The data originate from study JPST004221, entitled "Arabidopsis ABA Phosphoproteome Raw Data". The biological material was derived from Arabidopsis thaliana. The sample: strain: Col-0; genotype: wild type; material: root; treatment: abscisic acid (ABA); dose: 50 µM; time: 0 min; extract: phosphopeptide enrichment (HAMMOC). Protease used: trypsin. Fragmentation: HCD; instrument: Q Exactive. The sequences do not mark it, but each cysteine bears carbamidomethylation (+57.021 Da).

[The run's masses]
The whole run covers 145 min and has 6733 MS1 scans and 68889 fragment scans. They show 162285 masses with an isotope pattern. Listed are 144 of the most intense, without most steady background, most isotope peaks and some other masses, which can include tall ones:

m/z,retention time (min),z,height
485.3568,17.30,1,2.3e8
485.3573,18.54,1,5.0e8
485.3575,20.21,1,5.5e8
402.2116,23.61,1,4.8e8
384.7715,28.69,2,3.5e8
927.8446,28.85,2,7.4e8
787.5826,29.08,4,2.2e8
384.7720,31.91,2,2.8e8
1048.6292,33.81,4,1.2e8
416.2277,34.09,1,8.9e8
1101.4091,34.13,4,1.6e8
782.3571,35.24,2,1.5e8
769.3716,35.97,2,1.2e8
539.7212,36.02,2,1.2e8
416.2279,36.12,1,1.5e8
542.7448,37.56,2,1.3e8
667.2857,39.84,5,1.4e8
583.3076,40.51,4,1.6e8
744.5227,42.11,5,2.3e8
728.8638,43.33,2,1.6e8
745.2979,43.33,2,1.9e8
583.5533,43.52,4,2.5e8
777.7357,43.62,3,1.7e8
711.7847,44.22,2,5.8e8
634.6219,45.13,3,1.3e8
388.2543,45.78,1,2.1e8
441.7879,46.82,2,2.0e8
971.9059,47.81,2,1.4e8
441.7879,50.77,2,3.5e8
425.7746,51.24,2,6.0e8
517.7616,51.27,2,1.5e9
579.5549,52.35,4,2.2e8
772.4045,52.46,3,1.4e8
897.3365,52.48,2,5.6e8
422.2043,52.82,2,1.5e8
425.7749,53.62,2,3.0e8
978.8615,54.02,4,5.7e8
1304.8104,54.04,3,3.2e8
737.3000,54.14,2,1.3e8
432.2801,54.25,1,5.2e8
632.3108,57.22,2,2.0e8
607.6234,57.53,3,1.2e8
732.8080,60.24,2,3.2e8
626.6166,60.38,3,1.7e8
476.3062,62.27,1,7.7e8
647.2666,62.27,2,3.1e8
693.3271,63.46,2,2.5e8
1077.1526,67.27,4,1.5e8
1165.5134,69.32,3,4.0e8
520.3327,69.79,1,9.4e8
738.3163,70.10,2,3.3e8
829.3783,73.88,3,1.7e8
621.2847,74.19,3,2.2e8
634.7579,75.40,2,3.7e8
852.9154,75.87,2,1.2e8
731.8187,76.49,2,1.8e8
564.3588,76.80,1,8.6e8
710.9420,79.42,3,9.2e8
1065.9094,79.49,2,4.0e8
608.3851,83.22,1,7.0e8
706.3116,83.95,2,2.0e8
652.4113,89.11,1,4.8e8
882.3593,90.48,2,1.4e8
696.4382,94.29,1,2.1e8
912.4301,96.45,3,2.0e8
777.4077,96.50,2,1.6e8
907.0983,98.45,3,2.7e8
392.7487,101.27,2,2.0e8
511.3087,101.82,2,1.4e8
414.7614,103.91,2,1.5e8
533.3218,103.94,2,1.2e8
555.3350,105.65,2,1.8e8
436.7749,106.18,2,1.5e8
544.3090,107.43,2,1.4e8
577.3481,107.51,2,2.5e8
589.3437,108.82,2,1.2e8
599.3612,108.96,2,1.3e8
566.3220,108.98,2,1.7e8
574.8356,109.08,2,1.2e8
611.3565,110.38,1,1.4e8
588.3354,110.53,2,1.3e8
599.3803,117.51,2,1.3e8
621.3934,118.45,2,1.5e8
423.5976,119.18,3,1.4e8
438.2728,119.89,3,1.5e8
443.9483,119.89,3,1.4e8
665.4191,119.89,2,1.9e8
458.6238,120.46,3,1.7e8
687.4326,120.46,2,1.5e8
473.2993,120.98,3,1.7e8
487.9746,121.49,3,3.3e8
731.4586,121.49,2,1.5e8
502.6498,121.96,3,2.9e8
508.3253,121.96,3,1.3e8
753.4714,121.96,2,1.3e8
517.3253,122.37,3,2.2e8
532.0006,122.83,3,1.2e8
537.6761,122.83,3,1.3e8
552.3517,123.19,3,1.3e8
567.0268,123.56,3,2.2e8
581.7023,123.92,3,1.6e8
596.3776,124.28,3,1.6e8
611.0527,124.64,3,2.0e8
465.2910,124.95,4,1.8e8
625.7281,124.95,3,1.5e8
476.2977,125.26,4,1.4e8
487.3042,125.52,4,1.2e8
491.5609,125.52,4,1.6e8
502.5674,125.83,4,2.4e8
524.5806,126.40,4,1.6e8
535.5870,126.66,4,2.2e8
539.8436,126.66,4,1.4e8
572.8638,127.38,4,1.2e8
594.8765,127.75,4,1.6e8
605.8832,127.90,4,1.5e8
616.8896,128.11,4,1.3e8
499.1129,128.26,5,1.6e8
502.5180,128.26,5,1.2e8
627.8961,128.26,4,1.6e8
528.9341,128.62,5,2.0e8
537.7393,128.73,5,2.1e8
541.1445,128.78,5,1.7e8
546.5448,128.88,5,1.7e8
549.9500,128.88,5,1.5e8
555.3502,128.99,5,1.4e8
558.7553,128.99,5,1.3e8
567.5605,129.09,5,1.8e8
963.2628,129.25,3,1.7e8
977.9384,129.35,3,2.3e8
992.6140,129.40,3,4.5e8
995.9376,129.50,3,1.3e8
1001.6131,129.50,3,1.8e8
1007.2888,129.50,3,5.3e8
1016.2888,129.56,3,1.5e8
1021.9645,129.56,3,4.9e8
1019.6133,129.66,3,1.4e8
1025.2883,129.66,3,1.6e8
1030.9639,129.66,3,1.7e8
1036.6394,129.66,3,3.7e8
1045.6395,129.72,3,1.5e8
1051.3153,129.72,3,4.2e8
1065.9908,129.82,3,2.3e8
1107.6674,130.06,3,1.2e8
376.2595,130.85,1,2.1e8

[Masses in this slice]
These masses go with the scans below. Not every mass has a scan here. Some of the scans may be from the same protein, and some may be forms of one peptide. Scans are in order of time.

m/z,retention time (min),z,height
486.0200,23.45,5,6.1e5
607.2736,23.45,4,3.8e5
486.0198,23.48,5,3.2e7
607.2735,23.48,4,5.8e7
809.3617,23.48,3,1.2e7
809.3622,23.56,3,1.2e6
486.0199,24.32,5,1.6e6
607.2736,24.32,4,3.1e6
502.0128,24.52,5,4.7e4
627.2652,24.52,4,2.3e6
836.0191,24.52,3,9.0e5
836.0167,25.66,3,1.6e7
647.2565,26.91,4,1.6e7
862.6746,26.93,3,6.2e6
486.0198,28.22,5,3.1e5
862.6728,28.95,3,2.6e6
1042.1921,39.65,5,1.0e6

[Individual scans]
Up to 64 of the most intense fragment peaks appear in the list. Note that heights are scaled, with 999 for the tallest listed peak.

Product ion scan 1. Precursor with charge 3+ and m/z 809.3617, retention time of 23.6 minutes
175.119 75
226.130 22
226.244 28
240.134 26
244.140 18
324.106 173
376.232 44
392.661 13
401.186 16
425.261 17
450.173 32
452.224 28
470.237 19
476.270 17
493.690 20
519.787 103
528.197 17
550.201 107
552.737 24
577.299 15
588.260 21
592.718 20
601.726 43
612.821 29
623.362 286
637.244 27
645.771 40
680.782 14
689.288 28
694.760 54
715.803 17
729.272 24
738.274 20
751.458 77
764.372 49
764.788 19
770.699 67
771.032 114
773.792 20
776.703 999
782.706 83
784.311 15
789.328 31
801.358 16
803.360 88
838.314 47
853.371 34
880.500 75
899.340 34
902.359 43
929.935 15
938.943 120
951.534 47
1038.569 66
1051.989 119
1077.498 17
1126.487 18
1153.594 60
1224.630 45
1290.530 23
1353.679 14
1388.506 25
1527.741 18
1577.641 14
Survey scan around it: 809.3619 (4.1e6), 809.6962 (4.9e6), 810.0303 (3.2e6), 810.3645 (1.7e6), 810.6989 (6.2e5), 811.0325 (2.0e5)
Ion assignments:
mz,ion
175.119,y1 +R
425.261,y3 +HI
623.362,y5 +PT
751.458,y6 +K
376.232,y6 2+
880.500,y7 +E
951.534,y8 +A
476.270,y8 2+
1038.569,y9 +S
519.787,y9 2+
1153.594,y10 +D
577.299,y10 2+
1224.630,y11 +A
612.821,y11 2+
1353.679,y12 +E
1527.741,y14 +SS
764.372,y14 2+
938.943,y17 2+ +PHD
1051.989,y19 2+ +PE
324.106,b2 +RS(+79.97)
550.201,b4 +PE
784.311,b6 +PH
392.661,b6 2+
899.340,b7 +D
450.173,b7 2+
493.690,b8 2+ +S
601.726,b10 2+ +SE
637.244,b11 2+ +A
1388.506,b12 +D
694.760,b12 2+
738.274,b13 2+ +S
773.792,b14 2+ +A
838.314,b15 2+ +E
902.359,b16 2+ +K
1126.487,b20 2+
929.935,y17-H2O 2+
226.130,b2-H3PO4
452.224,b4-H3PO4
801.358,b7-H3PO4
401.186,b7-H3PO4 2+
528.197,b9-H2O 2+
552.737,b10-H3PO4 2+
592.718,b10-H2O 2+
588.260,b11-H3PO4 2+
1290.530,b12-H3PO4
645.771,b12-H3PO4 2+
689.288,b13-H3PO4 2+
729.272,b13-H2O 2+
764.788,b14-H2O 2+
1577.641,b15-H3PO4
789.328,b15-H3PO4 2+
853.371,b16-H3PO4 2+
1077.498,b20-H3PO4 2+
776.703,precursor-H3PO4 3+
803.360,precursor-H2O 3+
Peptide: RS(+79.97)PEPHDSSEADSAEKPTHIR (very high)

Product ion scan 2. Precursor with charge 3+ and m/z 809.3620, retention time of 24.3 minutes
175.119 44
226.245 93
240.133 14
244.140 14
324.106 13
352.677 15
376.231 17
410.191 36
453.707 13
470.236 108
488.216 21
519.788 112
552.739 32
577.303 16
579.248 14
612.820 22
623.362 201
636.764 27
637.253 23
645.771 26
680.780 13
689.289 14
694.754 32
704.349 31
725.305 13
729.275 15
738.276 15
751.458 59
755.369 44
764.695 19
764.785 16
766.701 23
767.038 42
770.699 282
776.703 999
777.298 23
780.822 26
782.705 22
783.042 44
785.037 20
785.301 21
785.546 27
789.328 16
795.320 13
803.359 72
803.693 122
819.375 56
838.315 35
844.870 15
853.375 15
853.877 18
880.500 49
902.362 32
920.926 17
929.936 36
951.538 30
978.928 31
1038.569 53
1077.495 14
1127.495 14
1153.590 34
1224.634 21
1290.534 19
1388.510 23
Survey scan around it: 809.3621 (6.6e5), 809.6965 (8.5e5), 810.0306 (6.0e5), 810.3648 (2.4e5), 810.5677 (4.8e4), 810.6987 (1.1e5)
The same precursor as scan 1. A modification may sit on another residue here, which would move the fragments between the two sites. The peaks in common include that scan's y7, y8, y9, y9 2+, y10, y10 2+, y11 and y11 2+.
Ion assignments:
mz,ion
175.119,y1 +R
623.362,y5
751.458,y6 +K
376.231,y6 2+
880.500,y7 +E
951.538,y8 +A
1038.569,y9 +S
519.788,y9 2+
1153.590,y10 +D
577.303,y10 2+
1224.634,y11 +A
612.820,y11 2+
978.928,y17 2+
244.140,b2 +RS
470.236,b4 +PE
704.349,b6 +PH
352.677,b6 2+
819.375,b7 +D
410.191,b7 2+
453.707,b8 2+ +S
1388.510,b12
694.754,b12 2+
738.276,b13 2+ +S
838.315,b15 2+ +AE
902.362,b16 2+ +K
755.369,y14-H3PO4 2+
929.936,y17-H3PO4 2+
488.216,b9-H3PO4 2+
552.739,b10-H3PO4 2+
1290.534,b12-H3PO4
645.771,b12-H3PO4 2+
689.289,b13-H3PO4 2+
729.275,b13-H2O 2+
764.785,b14-H2O 2+
789.328,b15-H3PO4 2+
853.375,b16-H3PO4 2+
1077.495,b20-H3PO4 2+
776.703,precursor-H3PO4 3+
803.359,precursor-H2O 3+
803.693,precursor-NH3 3+
853.877,b16-H3PO4 2+ 13C
Peptide: RSPEPHDSS(+79.97)EADSAEKPTHIR (high); RSPEPHDS(+79.97)SEADSAEKPTHIR (very low)

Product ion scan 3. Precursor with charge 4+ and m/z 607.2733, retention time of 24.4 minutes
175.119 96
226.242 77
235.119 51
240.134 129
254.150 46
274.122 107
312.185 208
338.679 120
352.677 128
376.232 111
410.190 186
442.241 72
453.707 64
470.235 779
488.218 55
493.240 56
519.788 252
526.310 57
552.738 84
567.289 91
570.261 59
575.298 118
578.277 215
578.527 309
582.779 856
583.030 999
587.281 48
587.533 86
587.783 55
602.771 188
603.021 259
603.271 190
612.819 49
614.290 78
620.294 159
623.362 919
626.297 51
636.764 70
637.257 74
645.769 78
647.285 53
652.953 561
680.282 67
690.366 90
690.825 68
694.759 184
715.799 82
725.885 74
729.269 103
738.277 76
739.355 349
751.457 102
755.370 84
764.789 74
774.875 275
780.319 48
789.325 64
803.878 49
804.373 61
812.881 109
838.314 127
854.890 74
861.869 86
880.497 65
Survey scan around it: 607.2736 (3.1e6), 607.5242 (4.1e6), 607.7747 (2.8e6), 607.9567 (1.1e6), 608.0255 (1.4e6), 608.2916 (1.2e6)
Same neutral mass as scan 2, at another charge and at about the same time. The peaks in common include scan 2's b15 2+, y1, y5, y6, y6 2+, y7, y9 2+ and y11 2+.
Ion assignments:
mz,ion
175.119,y1 +R
526.310,y4 +THI
623.362,y5 +P
312.185,y5 2+
751.457,y6 +K
376.232,y6 2+
880.497,y7 +E
519.788,y9 2+ +SA
612.819,y11 2+ +AD
861.869,y15 2+
652.953,y17 3+ +PH
470.235,b4
567.289,b5 +P
352.677,b6 2+ +H
410.190,b7 2+ +D
453.707,b8 2+ +S
694.759,b12 2+
738.277,b13 2+ +S
838.314,b15 2+ +AE
755.370,y14-H3PO4 2+
812.881,y15-H3PO4 2+
488.218,b9-H3PO4 2+
552.738,b10-H3PO4 2+
645.769,b12-H3PO4 2+
729.269,b13-H2O 2+
764.789,b14-H2O 2+
789.325,b15-H3PO4 2+
442.241,a4
582.779,precursor-H3PO4 4+
602.771,precursor-H2O 4+
603.021,precursor-NH3 4+
235.119,PH internal
583.030,precursor-H3PO4 4+ 13C
603.271,precursor-NH3 4+ 13C
Peptide: RSPEPHDSS(+79.97)EADSAEKPTHIR (high); RSPEPHDS(+79.97)SEADSAEKPTHIR (very low)

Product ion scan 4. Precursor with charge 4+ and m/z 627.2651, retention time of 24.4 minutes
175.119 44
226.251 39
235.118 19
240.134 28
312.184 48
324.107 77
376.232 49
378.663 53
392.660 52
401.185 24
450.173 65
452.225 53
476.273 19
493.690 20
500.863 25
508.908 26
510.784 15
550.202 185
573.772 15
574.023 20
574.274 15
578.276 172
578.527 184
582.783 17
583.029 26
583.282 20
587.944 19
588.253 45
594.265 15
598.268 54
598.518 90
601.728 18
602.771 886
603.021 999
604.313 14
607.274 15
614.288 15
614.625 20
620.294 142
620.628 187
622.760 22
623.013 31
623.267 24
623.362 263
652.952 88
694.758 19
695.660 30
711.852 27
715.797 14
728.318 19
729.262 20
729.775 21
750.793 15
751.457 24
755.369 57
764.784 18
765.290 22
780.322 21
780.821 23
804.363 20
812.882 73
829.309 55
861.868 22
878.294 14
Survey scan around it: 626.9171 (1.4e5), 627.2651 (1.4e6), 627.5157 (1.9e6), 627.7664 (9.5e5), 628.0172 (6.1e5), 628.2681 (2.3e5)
Relative to scan 2, the neutral mass is about 79.97 Da heavier. Recurring here: that scan's b12 2+, y1, y5, y6 and y6 2+. Moved by the same mass, divided by the ion's charge: that scan's b2 to 324.107, b4 to 550.202, b6 2+ to 392.660, b7 2+ to 450.173, b8 2+ to 493.690.
Ion assignments:
mz,ion
175.119,y1 +R
623.362,y5
312.184,y5 2+
751.457,y6 +K
376.232,y6 2+
476.273,y8 2+ +AE
804.363,y14 2+
861.868,y15 2+ +D
652.952,y17 3+ +PH
728.318,y19 3+ +PE
324.107,b2 +RS(+79.97)
550.202,b4 +PE
392.660,b6 2+ +PH
450.173,b7 2+ +D
493.690,b8 2+ +S
601.728,b10 2+ +SE
694.758,b12 2+ +AD
878.294,b15 2+ +S(+79.97)AE
510.784,y9-H3PO4 2+
711.852,y13-H3PO4 2+
755.369,y14-H3PO4 2+
812.882,y15-H3PO4 2+
452.225,b4-H3PO4
401.185,b7-H3PO4 2+
588.253,b11-H3PO4 2+
764.784,b14-H3PO4 2+
829.309,b15-H3PO4 2+
602.771,precursor-H3PO4 4+
622.760,precursor-H2O 4+
623.013,precursor-NH3 4+
235.118,PH internal
603.021,precursor-H3PO4 4+ 13C
623.267,precursor-NH3 4+ 13C
765.290,b14-H3PO4 2+ 13C
Peptide: RS(+79.97)PEPHDSSEADS(+79.97)AEKPTHIR (very high)

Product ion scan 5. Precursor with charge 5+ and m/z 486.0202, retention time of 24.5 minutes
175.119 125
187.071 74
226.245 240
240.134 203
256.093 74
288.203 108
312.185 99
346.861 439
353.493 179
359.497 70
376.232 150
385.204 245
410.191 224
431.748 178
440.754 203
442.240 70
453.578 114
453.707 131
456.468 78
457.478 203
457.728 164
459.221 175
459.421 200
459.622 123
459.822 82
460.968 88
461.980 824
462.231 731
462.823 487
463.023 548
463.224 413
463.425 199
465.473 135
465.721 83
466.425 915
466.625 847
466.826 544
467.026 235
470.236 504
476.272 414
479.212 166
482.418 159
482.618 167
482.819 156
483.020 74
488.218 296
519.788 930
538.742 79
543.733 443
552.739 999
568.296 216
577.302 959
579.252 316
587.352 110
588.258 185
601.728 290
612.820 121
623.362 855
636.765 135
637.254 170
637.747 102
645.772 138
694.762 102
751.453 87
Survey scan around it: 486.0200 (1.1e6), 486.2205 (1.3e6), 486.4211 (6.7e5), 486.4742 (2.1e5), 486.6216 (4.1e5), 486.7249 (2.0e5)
The same neutral mass as scan 2, in a different charge state and at about the same time. The peaks in common include that scan's b12 2+, y1, y5, y6, y6 2+, y9 2+, y10 2+ and y11 2+.
Ion assignments:
mz,ion
175.119,y1 +R
288.203,y2 +I
623.362,y5 +PTH
312.185,y5 2+
751.453,y6 +K
376.232,y6 2+
440.754,y7 2+ +E
476.272,y8 2+ +A
519.788,y9 2+ +S
346.861,y9 3+
577.302,y10 2+ +D
385.204,y10 3+
612.820,y11 2+ +A
470.236,b4
410.191,b7 2+ +PHD
453.707,b8 2+ +S
601.728,b10 2+ +S(+79.97)E
694.762,b12 2+ +AD
431.748,y7-H2O 2+
568.296,y10-H2O 2+
488.218,b9-H3PO4 2+
552.739,b10-H3PO4 2+
588.258,b11-H3PO4 2+
645.772,b12-H3PO4 2+
442.240,a4
466.425,precursor-H3PO4 5+
482.418,precursor-H2O 5+
482.618,precursor-NH3 5+
187.071,AD internal
466.625,precursor-H3PO4 5+ 13C
466.826,precursor-H3PO4 5+ 13C2
467.026,precursor-H3PO4 5+ 13C3
482.819,precursor-NH3 5+ 13C
483.020,precursor-NH3 5+ 13C2
Peptide: RSPEPHDSS(+79.97)EADSAEKPTHIR (moderate); RSPEPHDS(+79.97)SEADSAEKPTHIR (very low)

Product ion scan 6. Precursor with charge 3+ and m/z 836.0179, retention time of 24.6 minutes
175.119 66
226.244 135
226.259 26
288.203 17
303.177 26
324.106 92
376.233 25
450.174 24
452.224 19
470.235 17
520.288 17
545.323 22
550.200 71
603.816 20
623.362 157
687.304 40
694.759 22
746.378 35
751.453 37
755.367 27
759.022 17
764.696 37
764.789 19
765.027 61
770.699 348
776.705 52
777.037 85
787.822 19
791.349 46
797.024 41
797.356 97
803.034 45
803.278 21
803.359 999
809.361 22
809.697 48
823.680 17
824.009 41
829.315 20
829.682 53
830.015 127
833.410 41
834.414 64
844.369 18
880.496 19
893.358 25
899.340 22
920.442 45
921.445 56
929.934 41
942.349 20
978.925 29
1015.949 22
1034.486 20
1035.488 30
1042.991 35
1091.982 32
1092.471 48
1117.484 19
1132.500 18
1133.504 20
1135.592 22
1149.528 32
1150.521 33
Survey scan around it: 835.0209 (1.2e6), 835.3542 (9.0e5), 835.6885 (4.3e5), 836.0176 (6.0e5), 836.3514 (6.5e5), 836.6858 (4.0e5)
The same neutral mass as scan 4, at another charge and at about the same time. Recurring here: that scan's b2, b4, b7 2+, b12 2+, y1, y5, y6 and y6 2+.
Ion assignments:
mz,ion
175.119,y1 +R
288.203,y2 +I
623.362,y5 +PTH
751.453,y6 +K
376.233,y6 2+
880.496,y7 +E
978.925,y17 2+
1091.982,y19 2+ +PE
324.106,b2 +RS(+79.97)
550.200,b4 +PE
899.340,b7 +PHD
450.174,b7 2+
694.759,b12 2+
942.349,b16 2+
303.177,y5-H2O 2+
1135.592,y10-H3PO4
603.816,y11-H3PO4 2+
755.367,y14-H3PO4 2+
929.934,y17-H3PO4 2+
1042.991,y19-H3PO4 2+
452.224,b4-H3PO4
764.789,b14-H3PO4 2+
829.315,b15-H3PO4 2+
893.358,b16-H3PO4 2+
1117.484,b20-H3PO4 2+
803.359,precursor-H3PO4 3+
830.015,precursor-H2O 3+
Peptide: RS(+79.97)PEPHDSSEADS(+79.97)AEKPTHIR (high)

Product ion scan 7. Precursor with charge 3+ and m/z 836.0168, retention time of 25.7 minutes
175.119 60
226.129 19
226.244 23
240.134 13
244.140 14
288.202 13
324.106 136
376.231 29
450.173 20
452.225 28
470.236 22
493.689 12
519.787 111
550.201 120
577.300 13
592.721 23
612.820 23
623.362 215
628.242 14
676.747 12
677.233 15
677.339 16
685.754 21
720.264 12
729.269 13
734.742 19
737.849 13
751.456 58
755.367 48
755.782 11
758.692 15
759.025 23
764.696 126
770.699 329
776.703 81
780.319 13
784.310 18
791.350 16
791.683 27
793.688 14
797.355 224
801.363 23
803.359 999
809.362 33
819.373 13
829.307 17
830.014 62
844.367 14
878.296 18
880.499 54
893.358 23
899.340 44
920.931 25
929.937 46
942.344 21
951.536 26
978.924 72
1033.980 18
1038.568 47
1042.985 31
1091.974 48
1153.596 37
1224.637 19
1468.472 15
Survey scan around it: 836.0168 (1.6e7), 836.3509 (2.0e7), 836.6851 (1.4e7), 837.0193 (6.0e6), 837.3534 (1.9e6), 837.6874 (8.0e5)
The same neutral mass as scan 4, in a different charge state. A modification may sit on another residue here, which would move the fragments between the two sites. Shared peaks include scan 4's b4, b7 2+, b8 2+, b15 2+, y1, y5, y6 and y6 2+.
Ion assignments:
mz,ion
175.119,y1 +R
288.202,y2 +I
623.362,y5 +PTH
751.456,y6 +K
376.231,y6 2+
880.499,y7 +E
951.536,y8 +A
1038.568,y9 +S
519.787,y9 2+
1153.596,y10 +D
577.300,y10 2+
1224.637,y11 +A
612.820,y11 2+
677.339,y12 2+ +E
978.924,y17 2+
1091.974,y19 2+ +PE
324.106,b2 +RS(+79.97)
550.201,b4 +PE
784.310,b6 +PH
899.340,b7 +D
450.173,b7 2+
493.689,b8 2+ +S
677.233,b11 2+ +S(+79.97)EA
1468.472,b12 +D
734.742,b12 2+
878.296,b15 2+ +SAE
942.344,b16 2+ +K
755.367,y14-H3PO4 2+
929.937,y17-H3PO4 2+
1042.985,y19-H3PO4 2+
226.129,b2-H3PO4
452.225,b4-H3PO4
801.363,b7-H3PO4
592.721,b10-H3PO4 2+
628.242,b11-H3PO4 2+
685.754,b12-H3PO4 2+
729.269,b13-H3PO4 2+
829.307,b15-H3PO4 2+
893.358,b16-H3PO4 2+
803.359,precursor-H3PO4 3+
830.014,precursor-H2O 3+
Peptide: RS(+79.97)PEPHDSS(+79.97)EADSAEKPTHIR (moderate); RS(+79.97)PEPHDS(+79.97)SEADSAEKPTHIR (very low)

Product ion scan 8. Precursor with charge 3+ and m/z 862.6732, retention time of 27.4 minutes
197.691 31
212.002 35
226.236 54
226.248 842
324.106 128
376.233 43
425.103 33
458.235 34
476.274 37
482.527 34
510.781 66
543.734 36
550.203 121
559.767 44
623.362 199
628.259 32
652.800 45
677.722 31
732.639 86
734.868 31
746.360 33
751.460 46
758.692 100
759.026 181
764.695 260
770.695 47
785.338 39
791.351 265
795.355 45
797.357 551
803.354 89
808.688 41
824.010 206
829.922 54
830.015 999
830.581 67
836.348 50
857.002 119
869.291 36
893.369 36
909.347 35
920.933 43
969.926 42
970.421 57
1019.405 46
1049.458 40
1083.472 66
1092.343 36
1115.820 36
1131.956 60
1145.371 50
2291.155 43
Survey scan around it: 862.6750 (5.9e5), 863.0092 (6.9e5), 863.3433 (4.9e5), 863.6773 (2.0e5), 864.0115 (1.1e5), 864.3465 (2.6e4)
Ion assignments:
mz,ion
623.362,y5
751.460,y6 +K
376.233,y6 2+
476.274,y8 2+ +AE
559.767,y9 2+ +S(+79.97)
652.800,y11 2+ +AD
1131.956,y19 2+
324.106,b2 +RS(+79.97)
550.203,b4 +PE
510.781,y9-H3PO4 2+
795.355,y14-H3PO4 2+
969.926,y17-H3PO4 2+
869.291,b15-H3PO4 2+
830.015,precursor-H3PO4 3+
857.002,precursor-NH3 3+
425.103,ADS(+79.97)A internal
970.421,y17-H3PO4 2+ 13C
Peptide: RS(+79.97)PEPHDSS(+79.97)EADS(+79.97)AEKPTHIR (low); RS(+79.97)PEPHDS(+79.97)SEADS(+79.97)AEKPTHIR (low)

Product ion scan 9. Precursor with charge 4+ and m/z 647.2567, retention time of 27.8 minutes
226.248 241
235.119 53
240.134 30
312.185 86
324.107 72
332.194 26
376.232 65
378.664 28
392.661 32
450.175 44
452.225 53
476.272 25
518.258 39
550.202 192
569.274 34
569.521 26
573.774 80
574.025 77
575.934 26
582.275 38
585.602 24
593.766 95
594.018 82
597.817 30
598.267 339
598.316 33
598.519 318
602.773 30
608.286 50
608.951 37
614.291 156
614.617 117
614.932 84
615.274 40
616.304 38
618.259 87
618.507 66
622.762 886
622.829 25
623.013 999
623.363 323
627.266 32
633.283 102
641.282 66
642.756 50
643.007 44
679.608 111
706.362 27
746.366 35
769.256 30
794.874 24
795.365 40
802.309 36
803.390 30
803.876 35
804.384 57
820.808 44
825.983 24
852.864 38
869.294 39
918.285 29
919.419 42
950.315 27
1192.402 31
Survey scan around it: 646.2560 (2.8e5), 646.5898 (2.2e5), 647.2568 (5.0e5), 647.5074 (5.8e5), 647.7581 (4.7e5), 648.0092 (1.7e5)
Ion assignments:
mz,ion
623.363,y5
312.185,y5 2+
376.232,y6 2+ +K
476.272,y8 2+ +AE
679.608,y17 3+
324.107,b2 +RS(+79.97)
550.202,b4 +PE
392.661,b6 2+ +PH
450.175,b7 2+ +D
918.285,b15 2+
852.864,y15-H3PO4 2+
452.225,b4-H3PO4
769.256,b13-H3PO4 2+
869.294,b15-H3PO4 2+
622.762,precursor-H3PO4 4+
642.756,precursor-H2O 4+
643.007,precursor-NH3 4+
623.013,precursor-H3PO4 4+ 13C
Peptide: RS(+79.97)PEPHDSS(+79.97)EADS(+79.97)AEKPTHIR (low); RS(+79.97)PEPHDS(+79.97)SEADS(+79.97)AEKPTHIR (very low); RS(+79.97)PEPHDS(+79.97)S(+79.97)EADSAEKPTHIR (very low)

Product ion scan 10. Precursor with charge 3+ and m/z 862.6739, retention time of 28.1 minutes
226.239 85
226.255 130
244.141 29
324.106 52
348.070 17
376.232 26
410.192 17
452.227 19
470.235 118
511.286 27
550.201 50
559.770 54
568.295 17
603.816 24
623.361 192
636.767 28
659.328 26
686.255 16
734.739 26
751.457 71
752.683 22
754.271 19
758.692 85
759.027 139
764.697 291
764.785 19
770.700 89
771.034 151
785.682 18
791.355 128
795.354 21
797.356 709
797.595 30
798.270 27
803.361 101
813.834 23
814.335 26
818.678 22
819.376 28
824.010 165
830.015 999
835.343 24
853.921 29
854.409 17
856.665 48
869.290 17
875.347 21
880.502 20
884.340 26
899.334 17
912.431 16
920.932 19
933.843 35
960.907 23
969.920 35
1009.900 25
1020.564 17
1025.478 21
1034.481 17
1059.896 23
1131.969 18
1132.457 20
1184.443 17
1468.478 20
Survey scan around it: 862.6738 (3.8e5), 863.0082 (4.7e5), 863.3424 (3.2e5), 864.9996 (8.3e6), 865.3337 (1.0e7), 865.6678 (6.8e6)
Ion assignments:
mz,ion
623.361,y5
751.457,y6 +K
376.232,y6 2+
880.502,y7 +E
559.770,y9 2+ +S(+79.97)A
244.141,b2 +RS
470.235,b4 +PE
819.376,b7 +PHD
410.192,b7 2+
1468.478,b12
734.739,b12 2+
1020.564,y9-H3PO4
568.295,y10-H3PO4 2+
603.816,y11-H3PO4 2+
835.343,y14-H3PO4 2+
1009.900,y17-H3PO4 2+
452.227,b4-H2O
1184.443,b10-H3PO4
869.290,b15-H3PO4 2+
830.015,precursor-H3PO4 3+
856.665,precursor-H2O 3+
Peptide: RSPEPHDS(+79.97)S(+79.97)EADS(+79.97)AEKPTHIR (very low); RS(+79.97)PEPHDS(+79.97)SEADS(+79.97)AEKPTHIR (very low); RS(+79.97)PEPHDSS(+79.97)EADS(+79.97)AEKPTHIR (very low)

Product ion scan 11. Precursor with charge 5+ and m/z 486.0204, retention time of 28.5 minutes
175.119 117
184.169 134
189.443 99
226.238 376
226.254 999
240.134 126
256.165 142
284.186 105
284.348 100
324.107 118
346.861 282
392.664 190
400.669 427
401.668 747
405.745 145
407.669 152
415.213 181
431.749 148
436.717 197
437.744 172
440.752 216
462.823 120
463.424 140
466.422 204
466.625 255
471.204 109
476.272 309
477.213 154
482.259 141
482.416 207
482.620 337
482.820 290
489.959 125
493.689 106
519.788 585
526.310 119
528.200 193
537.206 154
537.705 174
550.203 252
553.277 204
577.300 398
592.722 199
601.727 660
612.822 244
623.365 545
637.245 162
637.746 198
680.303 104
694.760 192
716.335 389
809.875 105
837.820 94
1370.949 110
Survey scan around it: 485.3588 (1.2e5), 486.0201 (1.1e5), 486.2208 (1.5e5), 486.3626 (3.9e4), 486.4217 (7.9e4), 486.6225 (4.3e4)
The same neutral mass as scan 2, in a different charge state, but 4 min later. A modification may sit on another residue here, which would move the fragments between the two sites. The peaks in common include scan 2's b12 2+, y1, y5, y9 2+, y10 2+ and y11 2+.
Ion assignments:
mz,ion
175.119,y1 +R
526.310,y4 +THI
623.365,y5 +P
440.752,y7 2+ +EK
476.272,y8 2+ +A
519.788,y9 2+ +S
346.861,y9 3+
577.300,y10 2+ +D
612.822,y11 2+ +A
324.107,b2 +RS(+79.97)
550.203,b4 +PE
392.664,b6 2+ +PH
493.689,b8 2+ +DS
537.206,b9 2+ +S
601.727,b10 2+ +E
637.245,b11 2+ +A
694.760,b12 2+ +D
431.749,y7-H2O 2+
528.200,b9-H2O 2+
592.722,b10-H2O 2+
466.422,precursor-H3PO4 5+
482.416,precursor-H2O 5+
482.620,precursor-NH3 5+
466.625,precursor-H3PO4 5+ 13C
482.820,precursor-NH3 5+ 13C
537.705,b9 2+ 13C
637.746,b11 2+ 13C
Peptide: RS(+79.97)PEPHDSSEADSAEKPTHIR (very high)

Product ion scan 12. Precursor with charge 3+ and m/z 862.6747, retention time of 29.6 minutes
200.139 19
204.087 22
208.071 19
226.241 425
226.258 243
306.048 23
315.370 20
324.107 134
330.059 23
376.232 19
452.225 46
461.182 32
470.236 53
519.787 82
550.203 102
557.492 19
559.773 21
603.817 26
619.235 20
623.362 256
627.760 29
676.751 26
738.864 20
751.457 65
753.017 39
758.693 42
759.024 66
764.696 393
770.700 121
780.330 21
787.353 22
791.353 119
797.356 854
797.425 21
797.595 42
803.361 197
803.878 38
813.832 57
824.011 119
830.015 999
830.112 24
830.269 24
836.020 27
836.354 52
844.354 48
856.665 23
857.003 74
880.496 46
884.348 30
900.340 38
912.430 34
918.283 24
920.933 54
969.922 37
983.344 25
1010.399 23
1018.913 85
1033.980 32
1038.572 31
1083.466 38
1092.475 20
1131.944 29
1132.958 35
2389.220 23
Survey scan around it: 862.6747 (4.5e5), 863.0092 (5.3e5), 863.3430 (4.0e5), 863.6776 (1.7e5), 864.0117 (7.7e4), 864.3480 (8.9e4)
Compared with scan 6, the neutral mass is about 79.97 Da heavier. Recurring here: scan 6's b2, b4, y5, y6, y6 2+ and y7. Shifted by that mass, divided by the ion's charge: that scan's y17 2+ to 1018.913, y19 2+ to 1131.944.
Ion assignments:
mz,ion
623.362,y5
751.457,y6 +K
376.232,y6 2+
880.496,y7 +E
1038.572,y9 +SA
519.787,y9 2+
1018.913,y17 2+
1131.944,y19 2+ +PE
324.107,b2 +RS(+79.97)
550.203,b4 +PE
918.283,b15 2+
603.817,y11-H2O 2+
969.922,y17-H3PO4 2+
1010.399,y17-NH3 2+
452.225,b4-H3PO4
830.015,precursor-H3PO4 3+
856.665,precursor-H2O 3+
857.003,precursor-NH3 3+
Peptide: RS(+79.97)PEPHDS(+79.97)S(+79.97)EADSAEKPTHIR (low); RS(+79.97)PEPHDSS(+79.97)EADS(+79.97)AEKPTHIR (very low); RS(+79.97)PEPHDS(+79.97)SEADS(+79.97)AEKPTHIR (very low)

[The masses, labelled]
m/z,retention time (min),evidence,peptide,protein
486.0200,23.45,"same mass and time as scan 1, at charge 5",RS(+79.97)PEPHDSSEADSAEKPTHIR,BTR1
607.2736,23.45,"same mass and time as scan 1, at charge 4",RS(+79.97)PEPHDSSEADSAEKPTHIR,BTR1
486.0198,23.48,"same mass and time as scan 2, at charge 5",RSPEPHDSS(+79.97)EADSAEKPTHIR (site uncertain),BTR1
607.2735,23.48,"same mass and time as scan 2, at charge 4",RSPEPHDSS(+79.97)EADSAEKPTHIR (site uncertain),BTR1
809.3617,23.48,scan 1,RS(+79.97)PEPHDSSEADSAEKPTHIR,BTR1
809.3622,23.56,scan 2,RSPEPHDSS(+79.97)EADSAEKPTHIR (site uncertain),BTR1
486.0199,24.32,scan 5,RSPEPHDSS(+79.97)EADSAEKPTHIR (site uncertain),BTR1
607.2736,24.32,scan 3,RSPEPHDSS(+79.97)EADSAEKPTHIR (site uncertain),BTR1
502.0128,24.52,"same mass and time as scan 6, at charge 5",RS(+79.97)PEPHDSSEADS(+79.97)AEKPTHIR,BTR1
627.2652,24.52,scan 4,RS(+79.97)PEPHDSSEADS(+79.97)AEKPTHIR,BTR1
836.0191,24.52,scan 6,RS(+79.97)PEPHDSSEADS(+79.97)AEKPTHIR,BTR1
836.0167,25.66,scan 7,RS(+79.97)PEPHDSS(+79.97)EADSAEKPTHIR (site uncertain),BTR1
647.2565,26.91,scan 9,RS(+79.97)PEPHDSS(+79.97)EADS(+79.97)AEKPTHIR (site uncertain),BTR1
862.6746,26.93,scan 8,RS(+79.97)PEPHDSS(+79.97)EADS(+79.97)AEKPTHIR (site uncertain),BTR1
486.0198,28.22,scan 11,RS(+79.97)PEPHDSSEADSAEKPTHIR,BTR1
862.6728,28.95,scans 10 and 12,RS(+79.97)PEPHDS(+79.97)S(+79.97)EADSAEKPTHIR (site uncertain),BTR1
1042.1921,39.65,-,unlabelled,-